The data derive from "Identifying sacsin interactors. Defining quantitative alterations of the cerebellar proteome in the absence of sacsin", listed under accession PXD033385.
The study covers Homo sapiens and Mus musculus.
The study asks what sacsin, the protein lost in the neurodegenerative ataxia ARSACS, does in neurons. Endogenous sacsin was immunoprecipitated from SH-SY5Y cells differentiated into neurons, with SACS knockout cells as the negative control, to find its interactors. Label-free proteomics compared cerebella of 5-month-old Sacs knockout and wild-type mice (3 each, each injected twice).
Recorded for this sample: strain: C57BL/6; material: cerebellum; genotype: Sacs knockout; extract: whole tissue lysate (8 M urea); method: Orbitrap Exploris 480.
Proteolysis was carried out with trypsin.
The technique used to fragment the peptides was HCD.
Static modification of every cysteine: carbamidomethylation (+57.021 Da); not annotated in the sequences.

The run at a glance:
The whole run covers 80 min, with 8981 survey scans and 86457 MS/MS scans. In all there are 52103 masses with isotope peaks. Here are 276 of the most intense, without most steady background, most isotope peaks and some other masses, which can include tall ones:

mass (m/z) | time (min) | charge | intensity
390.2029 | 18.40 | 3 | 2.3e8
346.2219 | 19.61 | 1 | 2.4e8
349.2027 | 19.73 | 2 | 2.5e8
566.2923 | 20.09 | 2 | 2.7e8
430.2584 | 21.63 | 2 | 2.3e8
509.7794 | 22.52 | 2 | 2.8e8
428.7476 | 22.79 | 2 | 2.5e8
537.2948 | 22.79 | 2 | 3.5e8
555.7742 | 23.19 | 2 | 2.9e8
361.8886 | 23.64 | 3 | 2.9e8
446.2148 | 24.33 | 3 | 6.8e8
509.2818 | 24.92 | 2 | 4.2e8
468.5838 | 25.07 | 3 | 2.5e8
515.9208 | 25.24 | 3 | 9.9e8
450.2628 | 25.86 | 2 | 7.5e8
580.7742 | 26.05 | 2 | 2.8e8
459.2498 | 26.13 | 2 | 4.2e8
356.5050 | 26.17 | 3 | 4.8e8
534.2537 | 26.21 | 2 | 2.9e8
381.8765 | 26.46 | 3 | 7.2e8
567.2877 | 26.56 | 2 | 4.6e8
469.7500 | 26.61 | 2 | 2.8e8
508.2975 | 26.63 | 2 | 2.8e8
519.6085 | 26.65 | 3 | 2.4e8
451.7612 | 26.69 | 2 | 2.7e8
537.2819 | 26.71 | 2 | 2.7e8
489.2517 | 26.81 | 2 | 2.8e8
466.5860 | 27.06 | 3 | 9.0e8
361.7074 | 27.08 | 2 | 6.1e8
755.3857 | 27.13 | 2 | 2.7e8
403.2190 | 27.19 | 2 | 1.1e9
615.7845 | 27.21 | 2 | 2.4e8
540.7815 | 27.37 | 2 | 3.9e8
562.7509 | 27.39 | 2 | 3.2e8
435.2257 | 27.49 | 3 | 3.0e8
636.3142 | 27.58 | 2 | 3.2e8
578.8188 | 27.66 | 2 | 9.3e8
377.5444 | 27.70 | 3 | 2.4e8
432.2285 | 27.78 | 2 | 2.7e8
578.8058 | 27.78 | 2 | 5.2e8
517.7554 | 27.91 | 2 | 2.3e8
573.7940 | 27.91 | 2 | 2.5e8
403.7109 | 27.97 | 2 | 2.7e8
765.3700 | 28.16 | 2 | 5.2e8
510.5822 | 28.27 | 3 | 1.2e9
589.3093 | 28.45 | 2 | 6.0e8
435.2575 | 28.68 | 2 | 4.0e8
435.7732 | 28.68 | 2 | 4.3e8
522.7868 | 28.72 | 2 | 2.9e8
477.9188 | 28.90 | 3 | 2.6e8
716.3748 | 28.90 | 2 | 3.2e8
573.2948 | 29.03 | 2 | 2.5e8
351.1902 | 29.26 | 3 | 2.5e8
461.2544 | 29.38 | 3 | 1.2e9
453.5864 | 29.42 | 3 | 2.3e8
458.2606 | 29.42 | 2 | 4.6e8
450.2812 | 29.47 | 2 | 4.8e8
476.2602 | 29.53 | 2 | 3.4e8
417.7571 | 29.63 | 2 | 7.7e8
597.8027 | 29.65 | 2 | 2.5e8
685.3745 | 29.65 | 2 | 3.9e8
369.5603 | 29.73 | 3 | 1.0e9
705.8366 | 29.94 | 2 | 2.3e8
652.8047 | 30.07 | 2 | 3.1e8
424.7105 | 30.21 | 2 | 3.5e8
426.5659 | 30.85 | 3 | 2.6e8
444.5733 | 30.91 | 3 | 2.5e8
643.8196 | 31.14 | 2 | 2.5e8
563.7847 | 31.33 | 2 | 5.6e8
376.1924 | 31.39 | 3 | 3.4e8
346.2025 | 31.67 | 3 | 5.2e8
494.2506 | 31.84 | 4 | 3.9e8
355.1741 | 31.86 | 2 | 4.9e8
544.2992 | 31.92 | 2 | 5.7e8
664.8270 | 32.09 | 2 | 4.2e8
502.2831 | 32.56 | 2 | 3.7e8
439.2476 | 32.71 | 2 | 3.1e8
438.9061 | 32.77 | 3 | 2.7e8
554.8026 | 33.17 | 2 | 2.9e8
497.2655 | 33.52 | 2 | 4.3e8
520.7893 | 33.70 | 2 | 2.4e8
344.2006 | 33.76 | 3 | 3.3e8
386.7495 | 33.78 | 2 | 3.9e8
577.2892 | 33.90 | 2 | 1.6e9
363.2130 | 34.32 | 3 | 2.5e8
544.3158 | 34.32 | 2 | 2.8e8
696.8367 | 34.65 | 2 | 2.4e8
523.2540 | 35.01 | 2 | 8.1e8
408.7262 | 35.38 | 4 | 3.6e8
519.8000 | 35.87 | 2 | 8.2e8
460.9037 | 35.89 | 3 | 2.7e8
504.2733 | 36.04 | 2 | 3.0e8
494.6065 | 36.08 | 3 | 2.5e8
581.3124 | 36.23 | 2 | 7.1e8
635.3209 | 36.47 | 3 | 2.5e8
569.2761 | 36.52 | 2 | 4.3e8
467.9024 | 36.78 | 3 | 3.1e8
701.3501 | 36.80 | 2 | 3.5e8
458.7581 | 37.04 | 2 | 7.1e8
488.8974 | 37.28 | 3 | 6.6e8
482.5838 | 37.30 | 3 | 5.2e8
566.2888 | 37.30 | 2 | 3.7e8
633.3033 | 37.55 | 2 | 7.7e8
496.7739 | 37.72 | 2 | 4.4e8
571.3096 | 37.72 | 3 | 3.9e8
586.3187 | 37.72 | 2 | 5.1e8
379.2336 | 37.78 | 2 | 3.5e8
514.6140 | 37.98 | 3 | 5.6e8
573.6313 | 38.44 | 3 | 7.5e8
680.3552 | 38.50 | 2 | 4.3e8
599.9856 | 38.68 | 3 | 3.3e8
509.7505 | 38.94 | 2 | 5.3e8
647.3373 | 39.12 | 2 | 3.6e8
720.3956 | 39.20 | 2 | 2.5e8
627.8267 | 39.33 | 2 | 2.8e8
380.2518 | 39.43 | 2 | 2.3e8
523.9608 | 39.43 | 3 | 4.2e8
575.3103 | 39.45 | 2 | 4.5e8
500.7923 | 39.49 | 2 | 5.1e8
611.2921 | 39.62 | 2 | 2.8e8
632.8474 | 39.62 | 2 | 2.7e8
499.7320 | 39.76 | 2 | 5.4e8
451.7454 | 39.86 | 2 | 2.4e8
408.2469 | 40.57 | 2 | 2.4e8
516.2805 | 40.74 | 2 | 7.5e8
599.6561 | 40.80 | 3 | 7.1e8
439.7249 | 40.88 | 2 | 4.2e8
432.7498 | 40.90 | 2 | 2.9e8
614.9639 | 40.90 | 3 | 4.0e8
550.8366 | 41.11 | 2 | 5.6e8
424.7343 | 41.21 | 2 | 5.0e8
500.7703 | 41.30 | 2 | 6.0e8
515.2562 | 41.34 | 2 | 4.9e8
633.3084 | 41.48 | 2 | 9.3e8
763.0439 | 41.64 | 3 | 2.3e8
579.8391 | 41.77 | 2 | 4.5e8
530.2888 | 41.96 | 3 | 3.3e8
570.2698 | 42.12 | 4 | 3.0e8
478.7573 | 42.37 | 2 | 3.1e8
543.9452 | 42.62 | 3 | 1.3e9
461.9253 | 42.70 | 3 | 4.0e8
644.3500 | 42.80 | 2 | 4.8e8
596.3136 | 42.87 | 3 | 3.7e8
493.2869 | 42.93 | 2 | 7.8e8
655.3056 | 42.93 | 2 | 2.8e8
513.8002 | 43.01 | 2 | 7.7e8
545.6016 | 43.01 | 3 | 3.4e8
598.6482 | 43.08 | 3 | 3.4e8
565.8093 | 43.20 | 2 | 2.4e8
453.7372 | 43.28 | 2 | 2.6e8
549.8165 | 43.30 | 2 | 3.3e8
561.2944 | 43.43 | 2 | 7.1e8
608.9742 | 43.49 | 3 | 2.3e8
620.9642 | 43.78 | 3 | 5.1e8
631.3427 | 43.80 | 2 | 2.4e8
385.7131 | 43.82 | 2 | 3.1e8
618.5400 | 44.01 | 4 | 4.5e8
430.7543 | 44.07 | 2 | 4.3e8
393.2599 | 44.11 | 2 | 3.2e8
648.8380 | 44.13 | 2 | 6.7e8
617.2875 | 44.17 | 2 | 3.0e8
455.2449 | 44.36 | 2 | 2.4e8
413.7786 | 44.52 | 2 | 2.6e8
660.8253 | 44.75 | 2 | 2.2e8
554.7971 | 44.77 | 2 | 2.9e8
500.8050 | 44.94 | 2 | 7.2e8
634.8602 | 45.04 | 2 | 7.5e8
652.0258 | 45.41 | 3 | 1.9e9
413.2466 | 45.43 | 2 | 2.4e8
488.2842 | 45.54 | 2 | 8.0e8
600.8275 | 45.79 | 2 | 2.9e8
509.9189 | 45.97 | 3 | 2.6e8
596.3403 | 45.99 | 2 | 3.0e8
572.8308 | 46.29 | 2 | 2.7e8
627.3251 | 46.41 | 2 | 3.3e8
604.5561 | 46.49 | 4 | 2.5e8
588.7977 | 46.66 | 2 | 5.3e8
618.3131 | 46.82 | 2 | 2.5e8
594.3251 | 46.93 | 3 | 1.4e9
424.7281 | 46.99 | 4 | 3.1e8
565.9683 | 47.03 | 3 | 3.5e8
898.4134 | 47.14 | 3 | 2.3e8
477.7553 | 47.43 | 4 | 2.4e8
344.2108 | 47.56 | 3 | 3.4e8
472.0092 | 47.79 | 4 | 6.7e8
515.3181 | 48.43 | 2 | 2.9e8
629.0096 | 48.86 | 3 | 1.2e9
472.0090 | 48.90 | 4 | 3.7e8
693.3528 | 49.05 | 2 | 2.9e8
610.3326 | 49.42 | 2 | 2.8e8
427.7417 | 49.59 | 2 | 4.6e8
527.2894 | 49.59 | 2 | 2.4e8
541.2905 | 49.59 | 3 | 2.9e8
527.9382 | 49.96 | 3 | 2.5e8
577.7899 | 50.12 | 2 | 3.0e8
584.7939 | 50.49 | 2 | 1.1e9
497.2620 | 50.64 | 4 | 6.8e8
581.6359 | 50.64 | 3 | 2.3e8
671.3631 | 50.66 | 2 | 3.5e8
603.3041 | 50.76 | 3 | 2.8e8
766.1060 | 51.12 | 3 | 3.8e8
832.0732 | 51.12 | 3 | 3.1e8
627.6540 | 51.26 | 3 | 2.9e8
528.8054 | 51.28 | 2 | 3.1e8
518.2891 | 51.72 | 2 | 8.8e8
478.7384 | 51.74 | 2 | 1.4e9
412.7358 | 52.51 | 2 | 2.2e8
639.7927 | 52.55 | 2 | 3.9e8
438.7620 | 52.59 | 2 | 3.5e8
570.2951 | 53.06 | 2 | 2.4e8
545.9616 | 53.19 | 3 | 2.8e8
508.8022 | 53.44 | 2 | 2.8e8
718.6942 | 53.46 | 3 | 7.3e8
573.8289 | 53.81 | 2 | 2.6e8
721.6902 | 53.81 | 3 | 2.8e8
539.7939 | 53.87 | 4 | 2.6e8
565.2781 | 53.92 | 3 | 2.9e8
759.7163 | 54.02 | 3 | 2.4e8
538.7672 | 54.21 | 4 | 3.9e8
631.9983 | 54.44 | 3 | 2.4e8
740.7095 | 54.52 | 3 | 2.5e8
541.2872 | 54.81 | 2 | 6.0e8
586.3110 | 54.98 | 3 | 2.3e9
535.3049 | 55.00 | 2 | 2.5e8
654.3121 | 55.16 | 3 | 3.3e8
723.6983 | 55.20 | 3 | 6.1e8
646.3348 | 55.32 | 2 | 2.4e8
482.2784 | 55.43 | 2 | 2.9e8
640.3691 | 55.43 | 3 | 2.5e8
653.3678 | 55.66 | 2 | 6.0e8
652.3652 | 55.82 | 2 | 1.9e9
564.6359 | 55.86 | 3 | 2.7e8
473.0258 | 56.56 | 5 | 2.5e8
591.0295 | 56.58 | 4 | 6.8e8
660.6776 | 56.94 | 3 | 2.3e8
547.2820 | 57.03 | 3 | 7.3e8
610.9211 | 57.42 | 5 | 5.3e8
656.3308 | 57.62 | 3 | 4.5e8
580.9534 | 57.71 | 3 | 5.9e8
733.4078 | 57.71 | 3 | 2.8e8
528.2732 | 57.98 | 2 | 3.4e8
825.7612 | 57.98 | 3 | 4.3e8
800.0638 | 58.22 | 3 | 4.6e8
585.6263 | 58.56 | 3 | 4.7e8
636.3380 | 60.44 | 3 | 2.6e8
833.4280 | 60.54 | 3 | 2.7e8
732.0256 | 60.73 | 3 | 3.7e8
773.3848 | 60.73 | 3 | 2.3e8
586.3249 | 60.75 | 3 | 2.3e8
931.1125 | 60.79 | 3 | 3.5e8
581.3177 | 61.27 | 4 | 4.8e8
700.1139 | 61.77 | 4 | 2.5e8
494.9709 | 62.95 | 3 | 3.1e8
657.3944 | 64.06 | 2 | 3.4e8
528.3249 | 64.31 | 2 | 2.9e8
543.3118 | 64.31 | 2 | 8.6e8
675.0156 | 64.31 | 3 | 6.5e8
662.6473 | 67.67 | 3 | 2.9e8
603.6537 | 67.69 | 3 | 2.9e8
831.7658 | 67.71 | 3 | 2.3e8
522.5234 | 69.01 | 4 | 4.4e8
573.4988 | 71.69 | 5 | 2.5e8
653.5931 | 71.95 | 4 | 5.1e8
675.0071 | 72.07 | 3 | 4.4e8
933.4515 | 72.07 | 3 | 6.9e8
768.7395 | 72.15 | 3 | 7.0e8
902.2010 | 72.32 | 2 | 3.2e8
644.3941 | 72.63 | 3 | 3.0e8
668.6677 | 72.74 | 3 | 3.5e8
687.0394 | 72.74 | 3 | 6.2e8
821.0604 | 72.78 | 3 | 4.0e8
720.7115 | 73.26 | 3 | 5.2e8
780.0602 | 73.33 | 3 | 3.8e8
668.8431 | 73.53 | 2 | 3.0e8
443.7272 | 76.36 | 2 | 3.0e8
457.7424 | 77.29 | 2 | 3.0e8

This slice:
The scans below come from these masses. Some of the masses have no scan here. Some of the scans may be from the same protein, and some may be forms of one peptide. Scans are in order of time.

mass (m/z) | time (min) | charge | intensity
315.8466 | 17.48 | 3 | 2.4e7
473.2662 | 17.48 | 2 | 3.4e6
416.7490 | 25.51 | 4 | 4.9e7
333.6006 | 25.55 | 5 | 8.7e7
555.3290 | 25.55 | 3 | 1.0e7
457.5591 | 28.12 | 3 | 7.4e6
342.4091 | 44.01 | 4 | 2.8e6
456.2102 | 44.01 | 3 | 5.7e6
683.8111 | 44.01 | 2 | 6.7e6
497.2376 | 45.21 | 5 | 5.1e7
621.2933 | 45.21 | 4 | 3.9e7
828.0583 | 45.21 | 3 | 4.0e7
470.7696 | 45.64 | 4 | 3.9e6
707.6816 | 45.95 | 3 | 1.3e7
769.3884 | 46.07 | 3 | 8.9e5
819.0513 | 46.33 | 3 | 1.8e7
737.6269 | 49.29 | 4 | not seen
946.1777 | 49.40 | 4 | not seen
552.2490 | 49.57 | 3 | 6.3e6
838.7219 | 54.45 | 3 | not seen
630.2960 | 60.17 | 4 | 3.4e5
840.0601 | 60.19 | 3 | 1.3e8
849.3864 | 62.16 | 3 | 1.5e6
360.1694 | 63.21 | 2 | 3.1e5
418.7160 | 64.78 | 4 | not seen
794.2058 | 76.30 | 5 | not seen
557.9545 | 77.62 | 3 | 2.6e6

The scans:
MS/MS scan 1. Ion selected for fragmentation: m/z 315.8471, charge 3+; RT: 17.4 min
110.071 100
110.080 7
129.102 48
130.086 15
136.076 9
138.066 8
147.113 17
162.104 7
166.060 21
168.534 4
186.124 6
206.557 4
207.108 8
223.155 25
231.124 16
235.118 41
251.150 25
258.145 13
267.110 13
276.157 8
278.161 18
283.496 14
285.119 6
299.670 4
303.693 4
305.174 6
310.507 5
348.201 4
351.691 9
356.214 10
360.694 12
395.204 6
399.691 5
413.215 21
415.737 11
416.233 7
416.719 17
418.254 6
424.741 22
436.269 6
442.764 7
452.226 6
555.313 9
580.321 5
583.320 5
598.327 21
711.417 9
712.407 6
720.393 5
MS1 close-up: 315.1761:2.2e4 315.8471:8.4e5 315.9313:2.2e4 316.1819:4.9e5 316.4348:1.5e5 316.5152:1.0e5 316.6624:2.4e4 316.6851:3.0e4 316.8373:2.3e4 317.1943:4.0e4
Fragment matches: {"110.07": "Imm-H", "129.10": "y1-H2O+", "130.09": "y1-NH3+", "147.11": "y1+", "186.12": "int(GK)", "207.11": "y3++", "223.16": "int(HL-CO)", "235.12": "b2+", "251.15": "int(HL)", "258.15": "y2-H2O+", "267.11": "int(HE)", "276.16": "y2+", "283.50": "y7+++", "299.67": "y5++", "348.20": "b3+", "356.21": "y6++", "395.20": "y3-H2O+", "413.22": "y3+", "415.74": "y7-H2O++", "416.23": "y7-NH3++", "424.74": "y7++", "436.27": "int(HLGK)", "452.23": "int(GKHE)", "580.32": "y5-H2O+", "598.33": "y5+", "711.42": "y6+"}
Proposed peptide: PHLGKHEK
Est. probability: 0.99

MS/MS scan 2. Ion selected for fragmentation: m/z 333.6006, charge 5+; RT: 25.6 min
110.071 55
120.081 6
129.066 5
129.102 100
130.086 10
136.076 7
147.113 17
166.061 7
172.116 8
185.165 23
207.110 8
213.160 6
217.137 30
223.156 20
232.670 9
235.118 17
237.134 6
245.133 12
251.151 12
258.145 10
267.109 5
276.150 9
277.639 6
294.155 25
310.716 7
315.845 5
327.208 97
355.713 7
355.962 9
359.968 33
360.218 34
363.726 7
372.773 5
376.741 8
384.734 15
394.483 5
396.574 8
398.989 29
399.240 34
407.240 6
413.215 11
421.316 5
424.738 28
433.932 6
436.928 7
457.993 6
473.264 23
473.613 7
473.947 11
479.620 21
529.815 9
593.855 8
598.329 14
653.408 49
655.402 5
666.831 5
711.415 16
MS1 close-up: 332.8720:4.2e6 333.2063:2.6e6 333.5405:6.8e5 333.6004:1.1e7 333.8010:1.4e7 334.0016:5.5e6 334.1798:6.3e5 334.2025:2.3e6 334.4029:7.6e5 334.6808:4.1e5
Relative to scan 1, the neutral mass is about 718.45 Da heavier. The peaks in common include scan 1's y1+, y2+, y3+, y3++, y5+, y6+ and y7++.
Fragment matches: {"110.07": "Imm-H", "129.07": "b2+", "129.10": "y1-H2O+", "130.09": "y1-NH3+", "147.11": "y1+", "207.11": "y3++", "258.15": "y2-H2O+", "276.15": "y2+", "294.16": "int(GVH)", "315.85": "y8+++", "407.24": "int(GVHI)", "413.22": "y3+", "424.74": "y7++", "433.93": "y11+++", "473.26": "y8++", "479.62": "y12+++", "529.82": "y9++", "593.86": "y10++", "598.33": "y5+", "711.42": "y6+"}
Proposed peptide: AGVHIKLPHLGKHEK
Est. probability: 0.99

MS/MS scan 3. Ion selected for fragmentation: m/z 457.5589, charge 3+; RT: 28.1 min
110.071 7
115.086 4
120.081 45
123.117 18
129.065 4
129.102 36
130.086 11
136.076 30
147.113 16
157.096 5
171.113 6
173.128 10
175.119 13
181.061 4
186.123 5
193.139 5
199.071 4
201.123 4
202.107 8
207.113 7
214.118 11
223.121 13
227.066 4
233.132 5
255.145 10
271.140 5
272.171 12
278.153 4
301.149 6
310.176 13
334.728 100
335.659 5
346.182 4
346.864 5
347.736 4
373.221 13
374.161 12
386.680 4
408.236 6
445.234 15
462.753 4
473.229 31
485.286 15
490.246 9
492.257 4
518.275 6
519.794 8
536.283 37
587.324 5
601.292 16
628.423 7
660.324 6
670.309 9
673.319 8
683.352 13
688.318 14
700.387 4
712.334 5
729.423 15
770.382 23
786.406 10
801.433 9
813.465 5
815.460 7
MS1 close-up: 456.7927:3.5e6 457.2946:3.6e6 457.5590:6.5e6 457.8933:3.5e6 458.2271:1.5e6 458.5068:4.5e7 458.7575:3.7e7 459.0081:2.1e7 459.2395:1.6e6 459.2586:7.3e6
Fragment matches: {"120.08": "Imm-F", "136.08": "Imm-Y", "175.12": "y1+", "255.15": "y2-NH3+", "272.17": "y2+", "301.15": "b5++", "335.66": "b6-H2O++", "373.22": "y3+", "374.16": "b3+", "445.23": "a4+", "473.23": "b4+", "518.28": "y4-H2O+", "536.28": "y4+", "601.29": "b5+", "660.32": "a6+", "670.31": "b6-H2O+", "683.35": "y5+", "688.32": "b6+", "770.38": "y6+"}
Proposed peptide: RCGVQSFYTPR
Est. probability: 0.99

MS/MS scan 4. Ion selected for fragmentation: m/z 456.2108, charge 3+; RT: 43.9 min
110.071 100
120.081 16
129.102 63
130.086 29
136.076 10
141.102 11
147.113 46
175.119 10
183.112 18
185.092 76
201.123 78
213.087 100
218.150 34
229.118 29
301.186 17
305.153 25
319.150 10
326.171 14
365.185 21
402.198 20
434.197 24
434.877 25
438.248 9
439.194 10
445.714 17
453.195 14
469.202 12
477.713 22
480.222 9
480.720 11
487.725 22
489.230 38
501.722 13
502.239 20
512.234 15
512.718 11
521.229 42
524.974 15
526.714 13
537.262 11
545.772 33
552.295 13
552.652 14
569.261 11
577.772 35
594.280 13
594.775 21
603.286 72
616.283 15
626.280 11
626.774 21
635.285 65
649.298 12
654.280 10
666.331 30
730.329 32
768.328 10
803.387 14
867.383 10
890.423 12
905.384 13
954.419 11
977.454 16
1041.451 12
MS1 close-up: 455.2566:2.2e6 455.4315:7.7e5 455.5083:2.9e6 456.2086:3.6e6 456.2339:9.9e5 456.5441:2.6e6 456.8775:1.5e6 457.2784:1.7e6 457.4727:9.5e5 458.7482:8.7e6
Fragment matches: {"110.07": "Imm-H", "129.10": "y1-H2O+", "130.09": "y1-NH3+", "147.11": "y1+", "185.09": "a2+", "201.12": "y2-NH3+", "213.09": "b2+", "218.15": "y2+", "229.12": "int(DL)", "301.19": "y3-CH4SO+", "319.15": "b6++", "326.17": "b3+", "365.19": "y3+", "402.20": "y7-CH4SO++", "434.20": "y7++", "434.88": "parent-CH4SO+++", "438.25": "y4-CH4SO+", "445.71": "y8-CH4SO++", "469.20": "y8-NH3++", "477.71": "y8++", "489.23": "y9-CH4SO++", "501.72": "b9++", "502.24": "y4+", "512.72": "y9-NH3++", "521.23": "y9++", "545.77": "y10-CH4SO++", "569.26": "y10-NH3++", "577.77": "y10++", "603.29": "y11-CH4SO++", "616.28": "y5+", "626.28": "y11-H2O++", "626.77": "y11-NH3++", "635.29": "y11++", "666.33": "y6-CH4SO+", "730.33": "y6+", "803.39": "y7-CH4SO+", "867.38": "y7+", "890.42": "y8-CH4SO+", "954.42": "y8+", "977.45": "y9-CH4SO+", "1041.45": "y9+"}
Proposed peptide: PDLSSHNNHM(+15.99)AK
Est. probability: 0.99

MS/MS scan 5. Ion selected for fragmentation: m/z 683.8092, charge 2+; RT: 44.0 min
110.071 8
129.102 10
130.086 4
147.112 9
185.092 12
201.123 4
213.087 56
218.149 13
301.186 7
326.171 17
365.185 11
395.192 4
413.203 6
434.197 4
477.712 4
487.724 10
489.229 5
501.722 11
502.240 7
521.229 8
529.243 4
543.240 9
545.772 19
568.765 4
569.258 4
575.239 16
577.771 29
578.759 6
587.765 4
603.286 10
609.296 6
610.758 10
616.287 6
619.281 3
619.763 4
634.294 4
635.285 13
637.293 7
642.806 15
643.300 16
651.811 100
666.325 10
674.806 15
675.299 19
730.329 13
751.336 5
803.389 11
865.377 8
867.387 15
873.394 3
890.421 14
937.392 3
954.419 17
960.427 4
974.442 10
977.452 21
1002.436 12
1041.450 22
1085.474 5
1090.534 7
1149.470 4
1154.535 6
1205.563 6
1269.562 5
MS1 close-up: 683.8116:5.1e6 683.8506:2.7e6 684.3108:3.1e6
The same neutral mass as scan 4, at another charge and at about the same time. Recurring here: scan 4's y7+, y7++, y8+, y8++, y9+, y9++, y10++ and y11++.
Fragment matches: {"110.07": "Imm-H", "129.10": "y1-H2O+", "130.09": "y1-NH3+", "147.11": "y1+", "185.09": "a2+", "201.12": "y2-NH3+", "213.09": "b2+", "218.15": "y2+", "301.19": "y3-CH4SO+", "326.17": "b3+", "365.19": "y3+", "395.19": "b4-H2O+", "413.20": "b4+", "434.20": "y7++", "477.71": "y8++", "489.23": "y9-CH4SO++", "501.72": "b9++", "502.24": "y4+", "521.23": "y9++", "545.77": "y10-CH4SO++", "568.77": "y10-H2O++", "569.26": "y10-NH3++", "575.24": "b10++", "577.77": "y10++", "603.29": "y11-CH4SO++", "609.30": "a6+", "610.76": "b11++", "616.29": "y5+", "619.28": "b6-H2O+", "635.29": "y11++", "637.29": "b6+", "651.81": "parent-CH4SO++", "674.81": "parent-H2O++", "675.30": "parent-NH3++", "730.33": "y6+", "751.34": "b7+", "803.39": "y7-CH4SO+", "865.38": "b8+", "867.39": "y7+", "890.42": "y8-CH4SO+", "937.39": "y8-NH3+", "954.42": "y8+", "974.44": "a9+", "977.45": "y9-CH4SO+", "1002.44": "b9+", "1041.45": "y9+", "1085.47": "b10-CH4SO+", "1090.53": "y10-CH4SO+", "1149.47": "b10+", "1154.54": "y10+", "1205.56": "y11-CH4SO+", "1269.56": "y11+"}
Proposed peptide: PDLSSHNNHM(+15.99)AK
Est. probability: 0.99

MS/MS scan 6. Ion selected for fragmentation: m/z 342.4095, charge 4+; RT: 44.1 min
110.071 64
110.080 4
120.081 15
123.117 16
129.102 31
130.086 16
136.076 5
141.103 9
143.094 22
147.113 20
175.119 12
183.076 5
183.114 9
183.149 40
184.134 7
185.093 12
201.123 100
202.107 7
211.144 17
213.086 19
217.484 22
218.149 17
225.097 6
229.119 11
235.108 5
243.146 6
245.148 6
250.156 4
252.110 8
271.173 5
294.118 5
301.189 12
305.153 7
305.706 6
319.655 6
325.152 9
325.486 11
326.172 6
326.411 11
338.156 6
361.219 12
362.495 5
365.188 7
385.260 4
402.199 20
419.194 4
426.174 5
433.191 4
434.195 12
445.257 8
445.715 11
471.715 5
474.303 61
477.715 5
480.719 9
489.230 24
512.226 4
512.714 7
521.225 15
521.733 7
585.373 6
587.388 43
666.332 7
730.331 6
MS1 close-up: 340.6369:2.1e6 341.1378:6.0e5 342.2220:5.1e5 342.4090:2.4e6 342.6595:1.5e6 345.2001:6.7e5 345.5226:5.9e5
The same neutral mass as scan 4, in a different charge state and at about the same time. Recurring here: that scan's b3+, y1+, y2+, y3+, y6+, y7++, y8++ and y9++.
Fragment matches: {"110.07": "Imm-H", "129.10": "y1-H2O+", "130.09": "y1-NH3+", "147.11": "y1+", "185.09": "a2+", "201.12": "y2-NH3+", "213.09": "b2+", "218.15": "y2+", "301.19": "y3-CH4SO+", "326.17": "b3+", "326.41": "parent-CH4SO++++", "338.16": "parent-NH3++++", "365.19": "y3+", "402.20": "y7-CH4SO++", "426.17": "int(SSHN)", "433.19": "b8++", "434.20": "y7++", "445.72": "y8-CH4SO++", "477.72": "y8++", "489.23": "y9-CH4SO++", "512.23": "y9-H2O++", "512.71": "y9-NH3++", "521.23": "y9++", "666.33": "y6-CH4SO+", "730.33": "y6+"}
Proposed peptide: PDLSSHNNHM(+15.99)AK
Est. probability: 0.95

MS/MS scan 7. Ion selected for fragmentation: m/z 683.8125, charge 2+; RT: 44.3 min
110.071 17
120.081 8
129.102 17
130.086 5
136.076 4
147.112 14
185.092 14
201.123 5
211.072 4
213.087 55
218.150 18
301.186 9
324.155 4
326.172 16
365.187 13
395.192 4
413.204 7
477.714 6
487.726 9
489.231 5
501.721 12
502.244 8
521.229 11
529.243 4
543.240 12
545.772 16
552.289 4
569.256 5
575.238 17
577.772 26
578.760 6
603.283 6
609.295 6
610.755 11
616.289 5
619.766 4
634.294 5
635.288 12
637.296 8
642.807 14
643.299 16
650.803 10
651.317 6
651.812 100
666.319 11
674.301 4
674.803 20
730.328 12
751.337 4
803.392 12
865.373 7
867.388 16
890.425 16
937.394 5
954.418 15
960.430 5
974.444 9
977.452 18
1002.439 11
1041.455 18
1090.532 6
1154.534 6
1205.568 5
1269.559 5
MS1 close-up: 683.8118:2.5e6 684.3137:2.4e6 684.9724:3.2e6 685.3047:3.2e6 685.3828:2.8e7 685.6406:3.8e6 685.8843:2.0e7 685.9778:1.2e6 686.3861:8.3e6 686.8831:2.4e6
The same neutral mass as scan 4, in a different charge state and at about the same time. The peaks in common include scan 4's y6+, y7+, y8+, y8++, y9+, y9++, y10++ and y11++.
Fragment matches: {"110.07": "Imm-H", "129.10": "y1-H2O+", "130.09": "y1-NH3+", "147.11": "y1+", "185.09": "a2+", "201.12": "y2-NH3+", "213.09": "b2+", "218.15": "y2+", "301.19": "y3-CH4SO+", "326.17": "b3+", "365.19": "y3+", "395.19": "b4-H2O+", "413.20": "b4+", "477.71": "y8++", "489.23": "y9-CH4SO++", "501.72": "b9++", "502.24": "y4+", "521.23": "y9++", "545.77": "y10-CH4SO++", "552.29": "y5-CH4SO+", "569.26": "y10-NH3++", "575.24": "b10++", "577.77": "y10++", "603.28": "y11-CH4SO++", "609.30": "a6+", "610.76": "b11++", "616.29": "y5+", "635.29": "y11++", "637.30": "b6+", "651.81": "parent-CH4SO++", "674.80": "parent-H2O++", "730.33": "y6+", "751.34": "b7+", "803.39": "y7-CH4SO+", "865.37": "b8+", "867.39": "y7+", "890.43": "y8-CH4SO+", "937.39": "y8-NH3+", "954.42": "y8+", "974.44": "a9+", "977.45": "y9-CH4SO+", "1002.44": "b9+", "1041.46": "y9+", "1090.53": "y10-CH4SO+", "1154.53": "y10+", "1205.57": "y11-CH4SO+", "1269.56": "y11+"}
Proposed peptide: PDLSSHNNHM(+15.99)AK
Est. probability: 0.99

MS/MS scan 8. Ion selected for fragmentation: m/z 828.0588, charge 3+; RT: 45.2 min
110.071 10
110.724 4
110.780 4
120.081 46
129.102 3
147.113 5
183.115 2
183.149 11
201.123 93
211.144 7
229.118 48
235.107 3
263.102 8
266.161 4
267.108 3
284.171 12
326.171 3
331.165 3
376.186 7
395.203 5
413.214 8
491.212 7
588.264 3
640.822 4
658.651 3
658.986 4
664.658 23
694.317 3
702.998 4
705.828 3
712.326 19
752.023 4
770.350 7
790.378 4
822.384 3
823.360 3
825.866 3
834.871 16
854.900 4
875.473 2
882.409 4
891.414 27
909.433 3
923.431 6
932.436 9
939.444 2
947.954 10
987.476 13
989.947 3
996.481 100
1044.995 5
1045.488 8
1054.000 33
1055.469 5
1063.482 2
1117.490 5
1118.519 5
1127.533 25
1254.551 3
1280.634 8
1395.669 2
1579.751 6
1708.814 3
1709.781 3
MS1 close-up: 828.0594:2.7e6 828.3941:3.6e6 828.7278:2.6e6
Fragment matches: {"110.07": "Imm-H", "120.08": "Imm-F", "129.10": "y1-H2O+", "147.11": "y1+", "183.15": "int(PI-CO)", "201.12": "a2+", "211.14": "int(PI)", "229.12": "b2+", "235.11": "int(FD-CO)", "263.10": "int(FD)", "266.16": "y2-H2O+", "267.11": "int(EH)", "284.17": "y2+", "326.17": "int(DPI)", "376.19": "b3+", "395.20": "y3-H2O+", "413.21": "y3+", "491.21": "b4+", "588.26": "b5+", "694.32": "y6-H2O+", "703.00": "y18+++", "705.83": "y12++", "712.33": "y6+", "752.02": "y19+++", "770.35": "y13++", "822.38": "parent-NH3+++", "823.36": "y7-NH3+", "825.87": "y14-H2O++", "834.87": "y14++", "882.41": "y15-H2O++", "891.41": "y15++", "939.44": "y16-NH3++", "947.95": "y16++", "987.48": "y17-H2O++", "996.48": "y17++", "1045.00": "y18-H2O++", "1045.49": "y18-NH3++", "1054.00": "y18++", "1117.49": "y10+", "1118.52": "y19-H2O++", "1127.53": "y19++", "1254.55": "y11+"}
Proposed peptide: DLFDPIIEERHGGYQPSDEHK
Est. probability: 0.99

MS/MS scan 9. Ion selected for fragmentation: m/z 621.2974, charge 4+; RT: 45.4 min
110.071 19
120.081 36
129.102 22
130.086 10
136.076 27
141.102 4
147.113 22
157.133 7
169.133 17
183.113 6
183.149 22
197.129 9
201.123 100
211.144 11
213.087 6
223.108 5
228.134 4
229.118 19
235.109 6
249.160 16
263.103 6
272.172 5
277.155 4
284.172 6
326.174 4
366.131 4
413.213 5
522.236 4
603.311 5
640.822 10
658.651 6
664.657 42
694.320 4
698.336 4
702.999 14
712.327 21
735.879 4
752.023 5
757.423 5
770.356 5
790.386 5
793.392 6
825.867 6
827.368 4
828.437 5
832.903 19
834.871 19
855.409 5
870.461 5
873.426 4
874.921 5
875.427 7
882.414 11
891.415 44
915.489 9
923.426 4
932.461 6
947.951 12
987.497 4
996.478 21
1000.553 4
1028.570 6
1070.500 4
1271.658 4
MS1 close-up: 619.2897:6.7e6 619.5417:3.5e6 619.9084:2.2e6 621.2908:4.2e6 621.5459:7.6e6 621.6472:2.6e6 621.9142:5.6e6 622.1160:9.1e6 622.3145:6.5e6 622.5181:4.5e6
Same neutral mass as scan 8, at another charge and at about the same time. The peaks in common include scan 8's y6+, y13++, y14++, y15++, y16++, y17++, y18+++ and y19+++.
Fragment matches: {"110.07": "Imm-H", "120.08": "Imm-F", "129.10": "y1-H2O+", "130.09": "y1-NH3+", "136.08": "Imm-Y", "147.11": "y1+", "183.15": "int(PI-CO)", "201.12": "a2+", "211.14": "int(PI)", "213.09": "int(DP)", "229.12": "b2+", "235.11": "int(FD-CO)", "263.10": "int(FD)", "284.17": "y2+", "326.17": "int(DPI)", "413.21": "y3+", "664.66": "y17+++", "694.32": "y6-H2O+", "703.00": "y18+++", "712.33": "y6+", "752.02": "y19+++", "770.36": "y13++", "825.87": "y14-H2O++", "834.87": "y14++", "882.41": "y15-H2O++", "891.42": "y15++", "947.95": "y16++", "996.48": "y17++"}
Proposed peptide: DLFDPIIEERHGGYQPSDEHK
Est. probability: 0.99

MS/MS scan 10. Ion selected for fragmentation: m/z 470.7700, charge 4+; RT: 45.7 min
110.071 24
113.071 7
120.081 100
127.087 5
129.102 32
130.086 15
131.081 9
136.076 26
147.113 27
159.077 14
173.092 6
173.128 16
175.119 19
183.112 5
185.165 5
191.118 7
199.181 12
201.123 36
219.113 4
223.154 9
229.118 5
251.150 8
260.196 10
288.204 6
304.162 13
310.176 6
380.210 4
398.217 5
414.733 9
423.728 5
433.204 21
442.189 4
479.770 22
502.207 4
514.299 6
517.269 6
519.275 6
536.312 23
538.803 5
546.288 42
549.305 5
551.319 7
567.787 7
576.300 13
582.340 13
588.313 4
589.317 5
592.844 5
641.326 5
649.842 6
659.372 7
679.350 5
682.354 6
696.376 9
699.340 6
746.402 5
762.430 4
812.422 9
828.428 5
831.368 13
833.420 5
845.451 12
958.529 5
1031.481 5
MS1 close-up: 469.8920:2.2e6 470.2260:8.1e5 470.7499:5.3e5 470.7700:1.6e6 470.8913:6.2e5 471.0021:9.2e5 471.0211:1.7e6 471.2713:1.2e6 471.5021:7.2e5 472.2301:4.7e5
Fragment matches: {"129.10": "y1-H2O+", "130.09": "y1-NH3+", "147.11": "y1+", "201.12": "a2+", "229.12": "b2+", "260.20": "y2+", "479.77": "y8++", "536.31": "y9++", "551.32": "y14+++", "679.35": "b6-NH3+", "696.38": "b6+", "762.43": "y13++", "828.43": "y7-NH3+", "845.45": "y7+", "958.53": "y8+"}
Proposed peptide: DLKPQNLLINERGELK
Est. probability: 0.99

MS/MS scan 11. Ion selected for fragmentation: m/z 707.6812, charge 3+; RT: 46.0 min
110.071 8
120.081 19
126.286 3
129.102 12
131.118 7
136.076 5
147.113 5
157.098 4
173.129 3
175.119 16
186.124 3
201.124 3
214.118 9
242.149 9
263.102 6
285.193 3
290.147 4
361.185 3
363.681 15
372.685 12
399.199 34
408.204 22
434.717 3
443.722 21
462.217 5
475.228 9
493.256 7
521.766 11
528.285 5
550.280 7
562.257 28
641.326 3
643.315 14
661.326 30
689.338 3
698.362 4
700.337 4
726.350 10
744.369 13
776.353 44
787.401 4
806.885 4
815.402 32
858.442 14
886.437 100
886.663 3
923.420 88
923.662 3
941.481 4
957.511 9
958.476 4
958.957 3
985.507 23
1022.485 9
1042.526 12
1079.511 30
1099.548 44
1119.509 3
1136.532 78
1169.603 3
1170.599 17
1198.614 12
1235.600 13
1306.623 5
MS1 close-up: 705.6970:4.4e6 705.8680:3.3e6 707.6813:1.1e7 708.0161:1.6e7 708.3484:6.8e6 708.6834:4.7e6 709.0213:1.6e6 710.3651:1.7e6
Fragment matches: {"120.08": "Imm-F", "129.10": "int(GV-CO)", "157.10": "int(GV)", "175.12": "y1+", "214.12": "int(GGV)", "242.15": "int(AAV)", "263.10": "int(FD)", "290.15": "y2+", "361.19": "y3+", "363.68": "b8-H2O++", "372.69": "b8++", "399.20": "b9-H2O++", "408.20": "b9++", "434.72": "b10-H2O++", "443.72": "b10++", "462.22": "y8++", "475.23": "y4+", "493.26": "b11++", "521.77": "b12++", "528.29": "b6+", "550.28": "b13++", "562.26": "y5+", "643.32": "b7+", "661.33": "y6+", "689.34": "y14++", "726.35": "b8-H2O+", "744.37": "b8+", "776.35": "y7+", "787.40": "a9+", "815.40": "b9+", "858.44": "a10+", "886.44": "b10+", "923.42": "y8+", "957.51": "a11+", "985.51": "b11+", "1022.49": "y9+", "1042.53": "b12+", "1079.51": "y10+", "1099.55": "b13+", "1119.51": "y11-NH3+", "1136.53": "y11+", "1198.61": "b14+", "1235.60": "y12+"}
Proposed peptide: RGTGGVDTAAVGGVFDVSNADR
Est. probability: 0.99

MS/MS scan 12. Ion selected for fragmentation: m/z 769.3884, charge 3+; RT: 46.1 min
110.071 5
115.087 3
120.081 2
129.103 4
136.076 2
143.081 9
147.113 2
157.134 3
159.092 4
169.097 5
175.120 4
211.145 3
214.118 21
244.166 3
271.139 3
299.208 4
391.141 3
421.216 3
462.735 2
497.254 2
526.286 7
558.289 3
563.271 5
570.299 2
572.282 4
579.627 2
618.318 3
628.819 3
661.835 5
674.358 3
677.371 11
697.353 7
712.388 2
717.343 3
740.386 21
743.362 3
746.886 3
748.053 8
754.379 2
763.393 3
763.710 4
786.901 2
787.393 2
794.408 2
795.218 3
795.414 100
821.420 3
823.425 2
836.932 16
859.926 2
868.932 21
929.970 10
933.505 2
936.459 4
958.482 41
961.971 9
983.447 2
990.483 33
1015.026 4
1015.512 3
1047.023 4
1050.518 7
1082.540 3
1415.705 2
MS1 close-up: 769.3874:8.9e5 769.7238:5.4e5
Fragment matches: {"115.09": "a2+", "143.08": "b2+", "159.09": "Imm-W", "169.10": "int(PA)", "175.12": "y1+", "214.12": "b3+", "391.14": "int(GWM(+15.99))", "570.30": "b6+", "618.32": "y11++", "661.84": "y12++", "697.35": "y13++", "717.34": "b7+", "746.89": "y14++", "748.05": "parent-CH4SO+++", "763.39": "parent-H2O+++", "763.71": "parent-NH3+++", "786.90": "y15-NH3++", "795.41": "y15++", "836.93": "y16-CH4SO++", "859.93": "y16-H2O++", "868.93": "y16++", "929.97": "y17-CH4SO++", "958.48": "y18-CH4SO++", "961.97": "y17++", "990.48": "y18++", "1015.03": "y19-CH4SO++", "1047.02": "y19++", "1082.54": "y20++"}
Proposed peptide: AAAIGWM(+15.99)PVASGPMPAPPRQER
Est. probability: 0.99

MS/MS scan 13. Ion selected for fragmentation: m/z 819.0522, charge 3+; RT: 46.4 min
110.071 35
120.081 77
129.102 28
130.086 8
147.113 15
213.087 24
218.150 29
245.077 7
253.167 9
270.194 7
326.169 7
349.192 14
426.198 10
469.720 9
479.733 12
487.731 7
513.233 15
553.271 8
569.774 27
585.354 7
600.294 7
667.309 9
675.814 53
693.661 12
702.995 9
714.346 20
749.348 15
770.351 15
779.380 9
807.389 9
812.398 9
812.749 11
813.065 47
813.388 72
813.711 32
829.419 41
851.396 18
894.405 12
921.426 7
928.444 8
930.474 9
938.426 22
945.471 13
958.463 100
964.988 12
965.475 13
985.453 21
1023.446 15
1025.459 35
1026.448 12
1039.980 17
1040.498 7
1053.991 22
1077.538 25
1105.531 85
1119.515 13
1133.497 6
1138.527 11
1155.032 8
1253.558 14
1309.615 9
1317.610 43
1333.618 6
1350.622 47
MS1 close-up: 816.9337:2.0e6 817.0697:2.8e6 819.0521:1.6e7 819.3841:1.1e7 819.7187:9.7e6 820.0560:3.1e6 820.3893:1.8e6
Compared with scan 7, the neutral mass is about 1088.52 Da heavier. Shared peaks include scan 7's y1+ and y2+. Shifted by that mass, divided by the ion's charge: scan 7's b10++ to 1119.52 (b19++ here), b11++ to 1155.03 (b20++ here).
Fragment matches: {"110.07": "Imm-H", "120.08": "Imm-F", "129.10": "y1-H2O+", "130.09": "y1-NH3+", "147.11": "y1+", "213.09": "int(PD)", "218.15": "y2+", "245.08": "int(ED)", "253.17": "b2-NH3+", "270.19": "b2+", "326.17": "int(PDL)", "349.19": "y3+", "426.20": "y7++", "469.72": "y8++", "479.73": "b8++", "513.23": "y9++", "553.27": "b9++", "569.77": "y10++", "585.35": "b5+", "600.29": "y5+", "667.31": "y12-NH3++", "675.81": "y12++", "714.35": "y6+", "749.35": "y13++", "812.40": "b7-NH3+", "813.39": "parent-NH3+++", "829.42": "b7+", "851.40": "y7+", "928.44": "b16++", "930.47": "a8+", "938.43": "y8+", "958.46": "b8+", "985.45": "b17++", "1025.46": "y9+", "1053.99": "b18++", "1077.54": "a9+", "1105.53": "b9+", "1119.52": "b19++", "1138.53": "y10+", "1155.03": "b20++", "1253.56": "y11+", "1317.61": "b11+", "1350.62": "y12+"}
Proposed peptide: LRFPAEDEFPDLSSHNNHMAK
Est. probability: 0.99

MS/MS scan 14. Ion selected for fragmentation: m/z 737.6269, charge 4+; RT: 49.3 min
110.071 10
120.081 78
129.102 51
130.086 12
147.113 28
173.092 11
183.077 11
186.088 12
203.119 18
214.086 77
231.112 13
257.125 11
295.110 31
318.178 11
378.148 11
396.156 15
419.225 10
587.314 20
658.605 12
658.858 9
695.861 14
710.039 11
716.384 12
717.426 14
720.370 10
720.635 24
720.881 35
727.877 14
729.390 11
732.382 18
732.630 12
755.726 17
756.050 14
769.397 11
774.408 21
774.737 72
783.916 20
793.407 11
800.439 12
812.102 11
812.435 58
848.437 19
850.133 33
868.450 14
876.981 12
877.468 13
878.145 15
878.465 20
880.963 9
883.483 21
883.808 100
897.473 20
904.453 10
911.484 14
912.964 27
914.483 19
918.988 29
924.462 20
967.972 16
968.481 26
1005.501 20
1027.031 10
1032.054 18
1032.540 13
Fragment matches: {"110.07": "Imm-H", "120.08": "Imm-F", "203.12": "b3++", "231.11": "b2-H2O+", "717.43": "y6+", "729.39": "b6+", "769.40": "b14++", "783.92": "y13++", "800.44": "b7+", "848.44": "y23+++", "897.47": "b8-NH3+", "914.48": "b8+", "918.99": "y17-H3PO4++", "924.46": "y16++", "967.97": "y17++", "968.48": "y17++ 13C"}
Proposed peptide: TFRIPNANVSGSHRGS(+79.97)VQELSTIQIR
Est. probability: 0.45
Runners-up: TFRIPNANVSGS(+79.97)HRGSVQELSTIQIR (0.10)
Positional isomers that this scan does not fully resolve.

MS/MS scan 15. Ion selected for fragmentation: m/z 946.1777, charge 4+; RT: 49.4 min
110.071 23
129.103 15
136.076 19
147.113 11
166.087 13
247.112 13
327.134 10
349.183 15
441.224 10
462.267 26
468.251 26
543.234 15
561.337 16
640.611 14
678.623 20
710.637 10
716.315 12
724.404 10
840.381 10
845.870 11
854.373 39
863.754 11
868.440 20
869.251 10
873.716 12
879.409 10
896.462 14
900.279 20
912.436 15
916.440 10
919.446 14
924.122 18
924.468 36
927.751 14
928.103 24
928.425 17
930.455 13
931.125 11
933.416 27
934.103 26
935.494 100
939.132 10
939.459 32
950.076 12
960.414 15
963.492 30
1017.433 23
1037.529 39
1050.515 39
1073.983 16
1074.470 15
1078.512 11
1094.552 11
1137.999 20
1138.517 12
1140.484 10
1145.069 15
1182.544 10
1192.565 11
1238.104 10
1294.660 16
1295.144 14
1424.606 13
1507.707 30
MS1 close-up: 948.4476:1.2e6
Fragment matches: {"110.07": "Imm-H", "136.08": "Imm-Y", "166.09": "y3-H2O++", "349.18": "y3+", "462.27": "y4+", "468.25": "y8++", "543.23": "b5+", "561.34": "y5+", "640.61": "b17+++", "678.62": "b18+++", "716.32": "b19+++", "724.40": "y6+", "845.87": "b15-NH3++", "854.37": "b15++", "873.72": "b24+++", "935.49": "y8+", "960.41": "b17++", "1017.43": "b18++", "1050.52": "y9+", "1073.98": "b19++", "1074.47": "b29+++", "1138.00": "b20++", "1507.71": "y14+"}
Proposed peptide: HGGYQPS(+27.99)DEHKTDLNPDNLQGGDDLDPNYVLSSR
Est. probability: 0.25
Runners-up: HGGYQPSDEHKT(+27.99)DLNPDNLQGGDDLDPNYVLSSR (0.10)
Positional isomers that this scan does not fully resolve.

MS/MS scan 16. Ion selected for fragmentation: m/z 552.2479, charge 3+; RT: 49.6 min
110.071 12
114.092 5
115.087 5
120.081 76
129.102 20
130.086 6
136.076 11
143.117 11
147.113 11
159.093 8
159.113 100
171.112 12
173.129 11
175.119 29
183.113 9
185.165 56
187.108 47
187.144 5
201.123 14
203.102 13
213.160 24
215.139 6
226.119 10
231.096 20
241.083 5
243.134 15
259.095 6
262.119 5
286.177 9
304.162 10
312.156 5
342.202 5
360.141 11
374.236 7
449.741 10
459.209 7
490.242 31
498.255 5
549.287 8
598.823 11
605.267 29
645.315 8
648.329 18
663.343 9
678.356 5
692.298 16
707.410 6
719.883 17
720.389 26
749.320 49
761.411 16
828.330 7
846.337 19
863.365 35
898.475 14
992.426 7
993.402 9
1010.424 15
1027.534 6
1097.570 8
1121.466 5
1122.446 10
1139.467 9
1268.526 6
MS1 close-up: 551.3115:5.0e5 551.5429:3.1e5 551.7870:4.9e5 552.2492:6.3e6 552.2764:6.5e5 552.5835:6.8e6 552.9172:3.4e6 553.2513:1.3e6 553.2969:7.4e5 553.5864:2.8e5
Fragment matches: {"120.08": "Imm-F", "159.09": "Imm-W", "159.11": "a2+", "173.13": "int(VT-CO)", "175.12": "y1+", "183.11": "int(VT-H2O)", "187.11": "b2+", "201.12": "int(VT)", "203.10": "int(TE-CO)", "231.10": "int(TE)", "262.12": "int(FN)", "286.18": "b3+", "304.16": "y2+", "360.14": "int(TEE)", "459.21": "int(VTEE)", "490.24": "y3+", "498.26": "b5-H2O+", "605.27": "y4+", "645.32": "b6+", "692.30": "y5+", "749.32": "y6+", "846.34": "y7-NH3+", "863.37": "y7+", "992.43": "y8-H2O+", "993.40": "y8-NH3+", "1010.42": "y8+", "1121.47": "y9-H2O+", "1122.45": "y9-NH3+", "1139.47": "y9+", "1268.53": "y10+"}
Proposed peptide: SVVTEEFNGSDWER
Est. probability: 0.99

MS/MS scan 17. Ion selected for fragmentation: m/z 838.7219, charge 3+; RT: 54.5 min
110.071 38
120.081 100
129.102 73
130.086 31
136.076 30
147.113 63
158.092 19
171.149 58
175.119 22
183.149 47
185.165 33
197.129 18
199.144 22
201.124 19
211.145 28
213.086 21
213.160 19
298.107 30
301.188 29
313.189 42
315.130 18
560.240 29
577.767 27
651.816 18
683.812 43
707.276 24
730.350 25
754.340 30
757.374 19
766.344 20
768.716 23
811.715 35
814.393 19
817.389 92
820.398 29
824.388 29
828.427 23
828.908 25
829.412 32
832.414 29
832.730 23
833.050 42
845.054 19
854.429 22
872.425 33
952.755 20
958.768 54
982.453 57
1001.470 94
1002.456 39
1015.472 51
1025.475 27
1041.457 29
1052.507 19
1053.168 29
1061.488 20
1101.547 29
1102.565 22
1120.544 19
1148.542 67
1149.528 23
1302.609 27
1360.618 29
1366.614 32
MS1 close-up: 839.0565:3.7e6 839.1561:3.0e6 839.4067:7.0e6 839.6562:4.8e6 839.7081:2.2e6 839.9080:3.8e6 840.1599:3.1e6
Fragment matches: no ion series assigned
Proposed peptide: no confident match

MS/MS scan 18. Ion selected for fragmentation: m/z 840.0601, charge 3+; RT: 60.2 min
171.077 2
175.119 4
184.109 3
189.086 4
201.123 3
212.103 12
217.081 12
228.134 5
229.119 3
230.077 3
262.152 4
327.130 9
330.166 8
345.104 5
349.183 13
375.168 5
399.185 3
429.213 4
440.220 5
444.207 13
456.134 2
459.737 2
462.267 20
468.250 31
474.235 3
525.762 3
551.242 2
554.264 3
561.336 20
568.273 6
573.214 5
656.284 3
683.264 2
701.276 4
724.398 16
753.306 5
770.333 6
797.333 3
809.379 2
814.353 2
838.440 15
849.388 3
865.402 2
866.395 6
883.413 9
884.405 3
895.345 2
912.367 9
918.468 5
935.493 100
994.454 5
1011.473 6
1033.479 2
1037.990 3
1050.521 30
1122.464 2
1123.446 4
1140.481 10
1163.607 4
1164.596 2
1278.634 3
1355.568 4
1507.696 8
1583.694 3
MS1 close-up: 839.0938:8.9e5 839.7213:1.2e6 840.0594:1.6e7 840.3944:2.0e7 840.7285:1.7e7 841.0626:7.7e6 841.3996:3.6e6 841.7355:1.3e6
Fragment matches: {"175.12": "y1+", "184.11": "int(NP-CO)", "189.09": "a2+", "201.12": "int(LS)", "212.10": "int(NP)", "217.08": "b2+", "228.13": "int(LN)", "229.12": "int(DL)", "230.08": "int(DN)", "262.15": "y2+", "327.13": "int(NPD)", "330.17": "b3+", "345.10": "int(GGDD)", "349.18": "y3+", "375.17": "int(PNY)", "444.21": "b4+", "459.74": "y8-NH3++", "462.27": "y4+", "468.25": "y8++", "474.24": "int(PNYV)", "525.76": "y9++", "561.34": "y5+", "568.27": "int(PDNLQ)", "656.28": "b6+", "724.40": "y6+", "753.31": "b7-NH3+", "770.33": "b7+", "809.38": "y15-H2O++", "838.44": "y7+", "865.40": "b8-H2O+", "866.40": "b8-NH3+", "883.41": "b8+", "918.47": "y8-NH3+", "935.49": "y8+", "994.45": "b9-NH3+", "1011.47": "b9+", "1037.99": "y19++", "1050.52": "y9+", "1163.61": "y10+", "1278.63": "y11+", "1355.57": "b13+", "1507.70": "y14+", "1583.69": "b15+"}
Proposed peptide: TDLNPDNLQGGDDLDPNYVLSSR
Est. probability: 0.99

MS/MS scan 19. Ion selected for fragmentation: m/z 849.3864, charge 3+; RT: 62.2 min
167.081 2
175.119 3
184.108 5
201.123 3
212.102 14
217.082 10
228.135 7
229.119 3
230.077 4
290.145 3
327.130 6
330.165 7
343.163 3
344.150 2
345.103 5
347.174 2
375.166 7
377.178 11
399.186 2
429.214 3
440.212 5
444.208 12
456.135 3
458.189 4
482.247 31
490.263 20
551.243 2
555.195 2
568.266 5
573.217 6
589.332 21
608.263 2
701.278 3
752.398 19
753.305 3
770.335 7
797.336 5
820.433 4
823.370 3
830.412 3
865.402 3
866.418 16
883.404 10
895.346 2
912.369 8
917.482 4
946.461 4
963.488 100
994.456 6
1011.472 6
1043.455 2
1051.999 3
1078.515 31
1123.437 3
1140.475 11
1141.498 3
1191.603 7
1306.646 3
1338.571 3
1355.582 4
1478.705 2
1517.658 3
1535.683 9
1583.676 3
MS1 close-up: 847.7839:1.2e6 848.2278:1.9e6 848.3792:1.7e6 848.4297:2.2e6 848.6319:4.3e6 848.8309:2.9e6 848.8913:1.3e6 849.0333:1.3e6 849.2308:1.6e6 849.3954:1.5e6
Relative to scan 18, this peptide measures about 27.98 Da heavier. Recurring here: scan 18's b3+, b4+, b7+, b8+, b9+, b13+, b15+ and y1+. Moved by the same mass, divided by the ion's charge: that scan's y8+ to 963.49, y8++ to 482.25, y9+ to 1078.52, y10+ to 1191.60, y14+ to 1535.68.
Fragment matches: {"175.12": "y1+", "184.11": "int(NP-CO)", "201.12": "int(LS)", "212.10": "int(NP)", "217.08": "b2+", "228.14": "int(LN)", "229.12": "int(DL)", "230.08": "int(DN)", "290.15": "y2+", "327.13": "int(NPD)", "330.17": "b3+", "343.16": "int(DLN)", "345.10": "int(GGDD)", "375.17": "int(PNY)", "377.18": "y3+", "440.21": "int(DLNP)", "444.21": "b4+", "482.25": "y8++", "490.26": "y4+", "589.33": "y5+", "752.40": "y6+", "753.31": "b7-NH3+", "770.34": "b7+", "823.37": "y15-H2O++", "865.40": "b8-H2O+", "883.40": "b8+", "946.46": "y8-NH3+", "963.49": "y8+", "994.46": "b9-NH3+", "1011.47": "b9+", "1043.46": "y19-NH3++", "1052.00": "y19++", "1078.52": "y9+", "1191.60": "y10+", "1306.65": "y11+", "1355.58": "b13+", "1535.68": "y14+", "1583.68": "b15+"}
Proposed peptide: TDLNPDNLQGGDDLDPNYVLSS(+27.99)R
Est. probability: 0.80
Runners-up: TDLNPDNLQGGDDLDPNYVLS(+27.99)SR (0.05)
Positional isomers that this scan does not fully resolve.

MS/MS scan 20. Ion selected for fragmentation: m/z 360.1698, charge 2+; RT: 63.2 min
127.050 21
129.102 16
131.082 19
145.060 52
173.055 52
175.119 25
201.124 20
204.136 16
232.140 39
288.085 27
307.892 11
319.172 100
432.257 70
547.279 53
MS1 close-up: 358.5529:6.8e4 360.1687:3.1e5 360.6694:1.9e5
Fragment matches: {"145.06": "a2+", "173.06": "b2+", "175.12": "y1+", "201.12": "int(LS)", "232.14": "y2+", "288.09": "b3+", "319.17": "y3+", "432.26": "y4+", "547.28": "y5+"}
Proposed peptide: DGDLSGR
Est. probability: 0.99

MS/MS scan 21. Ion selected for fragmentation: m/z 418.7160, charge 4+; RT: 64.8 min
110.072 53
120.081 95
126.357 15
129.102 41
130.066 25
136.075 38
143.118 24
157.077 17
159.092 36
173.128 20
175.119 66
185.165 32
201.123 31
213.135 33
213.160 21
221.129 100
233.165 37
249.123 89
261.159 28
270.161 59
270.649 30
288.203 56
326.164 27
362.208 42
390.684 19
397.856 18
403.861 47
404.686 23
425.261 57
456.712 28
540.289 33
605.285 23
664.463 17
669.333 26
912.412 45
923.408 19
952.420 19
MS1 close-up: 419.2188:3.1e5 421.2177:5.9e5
Fragment matches: {"110.07": "Imm-H", "120.08": "Imm-F", "159.09": "Imm-W", "175.12": "y1+", "185.17": "int(LV-CO)", "213.14": "y3++", "213.16": "int(LV)", "221.13": "a2+", "233.17": "int(FL-CO)", "249.12": "b2+", "261.16": "int(FL)", "270.65": "y4++", "288.20": "y2+", "326.16": "y5-H2O++", "362.21": "b3+", "390.68": "y6-H2O++", "425.26": "y3+", "456.71": "y7++", "540.29": "y4+", "669.33": "y5+", "912.41": "y7+"}
Proposed peptide: TFLVWINEEDHLR
Est. probability: 0.99

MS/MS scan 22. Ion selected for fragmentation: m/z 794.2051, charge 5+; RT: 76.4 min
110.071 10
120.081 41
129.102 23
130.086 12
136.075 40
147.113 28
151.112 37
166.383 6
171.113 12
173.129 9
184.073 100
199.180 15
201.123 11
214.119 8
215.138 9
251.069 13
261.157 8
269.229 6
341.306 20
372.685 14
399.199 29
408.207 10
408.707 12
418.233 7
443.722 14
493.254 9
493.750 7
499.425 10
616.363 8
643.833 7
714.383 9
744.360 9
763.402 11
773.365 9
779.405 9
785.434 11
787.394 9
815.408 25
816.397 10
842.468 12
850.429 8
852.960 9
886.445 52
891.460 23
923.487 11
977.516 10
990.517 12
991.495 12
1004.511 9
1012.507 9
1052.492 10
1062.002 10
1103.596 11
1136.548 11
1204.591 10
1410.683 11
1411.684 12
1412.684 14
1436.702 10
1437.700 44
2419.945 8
Against scan 11, the neutral mass is about 1845.97 Da heavier. Recurring here: that scan's b8+, b8++, b9+, b9++, b10+, b10++ and b11++.
Fragment matches: {"120.08": "Imm-F", "129.10": "y1-H2O+", "130.09": "y1-NH3+", "147.11": "y1+", "214.12": "int(GGV)", "372.69": "b8++", "399.20": "b9-H2O++", "408.21": "b9++", "418.23": "y4+", "443.72": "b10++", "493.25": "b11++", "616.36": "y6+", "744.36": "b8+", "763.40": "y7+", "815.41": "b9+", "886.45": "b10+", "891.46": "y8+", "990.52": "y9+", "1103.60": "y10+", "1204.59": "y22++"}
Proposed peptide: RGTGGVDTAAVGGVFDVSNADRLGFSEVELVQM(+15.99)VVDGVK
Est. probability: 0.90

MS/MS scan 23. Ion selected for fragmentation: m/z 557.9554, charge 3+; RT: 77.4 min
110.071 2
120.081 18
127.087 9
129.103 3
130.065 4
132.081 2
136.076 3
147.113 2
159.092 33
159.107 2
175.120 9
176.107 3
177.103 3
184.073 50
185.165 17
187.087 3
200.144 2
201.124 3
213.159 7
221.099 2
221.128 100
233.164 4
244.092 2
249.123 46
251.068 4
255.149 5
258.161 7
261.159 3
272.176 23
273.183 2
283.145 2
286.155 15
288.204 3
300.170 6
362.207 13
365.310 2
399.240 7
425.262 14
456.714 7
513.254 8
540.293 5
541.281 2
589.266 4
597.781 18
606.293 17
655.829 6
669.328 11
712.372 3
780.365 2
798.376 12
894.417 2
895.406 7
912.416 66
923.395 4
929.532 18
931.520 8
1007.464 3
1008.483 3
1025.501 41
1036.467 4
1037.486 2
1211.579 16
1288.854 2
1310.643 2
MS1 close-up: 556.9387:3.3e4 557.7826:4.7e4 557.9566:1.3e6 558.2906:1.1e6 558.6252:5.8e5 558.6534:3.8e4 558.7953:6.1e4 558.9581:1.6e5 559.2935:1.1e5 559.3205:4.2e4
Same neutral mass as scan 21, in a different charge state, but 13 min later. The peaks in common include scan 21's b3+, y1+, y2+, y3+, y4+, y5+, y7+ and y7++.
Fragment matches: {"110.07": "Imm-H", "120.08": "Imm-F", "159.09": "Imm-W", "175.12": "y1+", "185.17": "int(LV-CO)", "213.16": "int(LV)", "221.13": "a2+", "233.16": "int(FL-CO)", "244.09": "int(NE)", "249.12": "b2+", "258.16": "int(VW-CO)", "261.16": "int(FL)", "272.18": "int(WI-CO)", "286.16": "int(VW)", "288.20": "y2+", "300.17": "int(WI)", "362.21": "b3+", "399.24": "int(LVW)", "425.26": "y3+", "456.71": "y7++", "513.25": "y8++", "540.29": "y4+", "597.78": "y9-NH3++", "606.29": "y9++", "655.83": "y10++", "669.33": "y5+", "712.37": "y11++", "780.37": "y6-H2O+", "798.38": "y6+", "894.42": "y7-H2O+", "912.42": "y7+", "1008.48": "y8-NH3+", "1025.50": "y8+", "1211.58": "y9+", "1310.64": "y10+"}
Proposed peptide: TFLVWINEEDHLR
Est. probability: 0.99

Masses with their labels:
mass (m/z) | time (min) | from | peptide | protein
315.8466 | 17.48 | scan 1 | PHLGKHEK | Ckb
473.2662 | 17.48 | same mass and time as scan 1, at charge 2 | PHLGKHEK | Ckb
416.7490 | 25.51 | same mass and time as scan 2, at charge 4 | AGVHIKLPHLGKHEK | Ckb
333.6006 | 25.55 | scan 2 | AGVHIKLPHLGKHEK | Ckb
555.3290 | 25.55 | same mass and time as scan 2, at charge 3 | AGVHIKLPHLGKHEK | Ckb
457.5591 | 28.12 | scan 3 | RCGVQSFYTPR | Cenpv
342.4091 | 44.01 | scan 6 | PDLSSHNNHM(+15.99)AK | Ckb
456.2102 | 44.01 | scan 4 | PDLSSHNNHM(+15.99)AK | Ckb
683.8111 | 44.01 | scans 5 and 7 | PDLSSHNNHM(+15.99)AK | Ckb
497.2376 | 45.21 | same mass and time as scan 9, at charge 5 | DLFDPIIEERHGGYQPSDEHK | Ckb
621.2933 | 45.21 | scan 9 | DLFDPIIEERHGGYQPSDEHK | Ckb
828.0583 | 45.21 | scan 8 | DLFDPIIEERHGGYQPSDEHK | Ckb
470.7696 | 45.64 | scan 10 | DLKPQNLLINERGELK | Cdk16 (or a close relative)
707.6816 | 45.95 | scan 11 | RGTGGVDTAAVGGVFDVSNADR | Ckb
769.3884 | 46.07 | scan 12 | AAAIGWM(+15.99)PVASGPMPAPPRQER | Kcnd2
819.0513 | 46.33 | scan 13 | LRFPAEDEFPDLSSHNNHMAK | Ckb
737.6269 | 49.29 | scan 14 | TFRIPNANVSGSHRGS(+79.97)VQELSTIQIR (only a guess) | Kcnd2, if the peptide is right
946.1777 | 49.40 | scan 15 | HGGYQPS(+27.99)DEHKTDLNPDNLQGGDDLDPNYVLSSR (only a guess) | Ckb, if the peptide is right
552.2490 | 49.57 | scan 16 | SVVTEEFNGSDWER | Cenpv
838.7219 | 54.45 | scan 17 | unlabelled | -
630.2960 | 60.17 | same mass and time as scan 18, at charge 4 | TDLNPDNLQGGDDLDPNYVLSSR | Ckb
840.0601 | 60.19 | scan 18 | TDLNPDNLQGGDDLDPNYVLSSR | Ckb
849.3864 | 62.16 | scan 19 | TDLNPDNLQGGDDLDPNYVLSS(+27.99)R (site uncertain) | Ckb
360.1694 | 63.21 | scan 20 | DGDLSGR | Ckb
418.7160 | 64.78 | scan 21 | TFLVWINEEDHLR | Ckb
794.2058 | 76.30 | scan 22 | RGTGGVDTAAVGGVFDVSNADRLGFSEVELVQM(+15.99)VVDGVK | Ckb
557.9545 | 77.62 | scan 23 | TFLVWINEEDHLR | Ckb

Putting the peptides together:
- Scans 1, 2, 4, 5, 6, 7, 8, 9, 11, 13, 18, 19, 20, 21, 22 and 23: 10 peptides of Creatine kinase B-type (Ckb, Q04447). These scans cover residues 12-32, 87-130, 166-172, 224-236, 293-307 and 320-358 of its 381 residues. Scan 15 may belong here too.
- Scans 3 and 16: 2 peptides of Centromere protein V (Cenpv, Q9CXS4). These scans cover residues 195-205 and 225-238 of its 252 residues.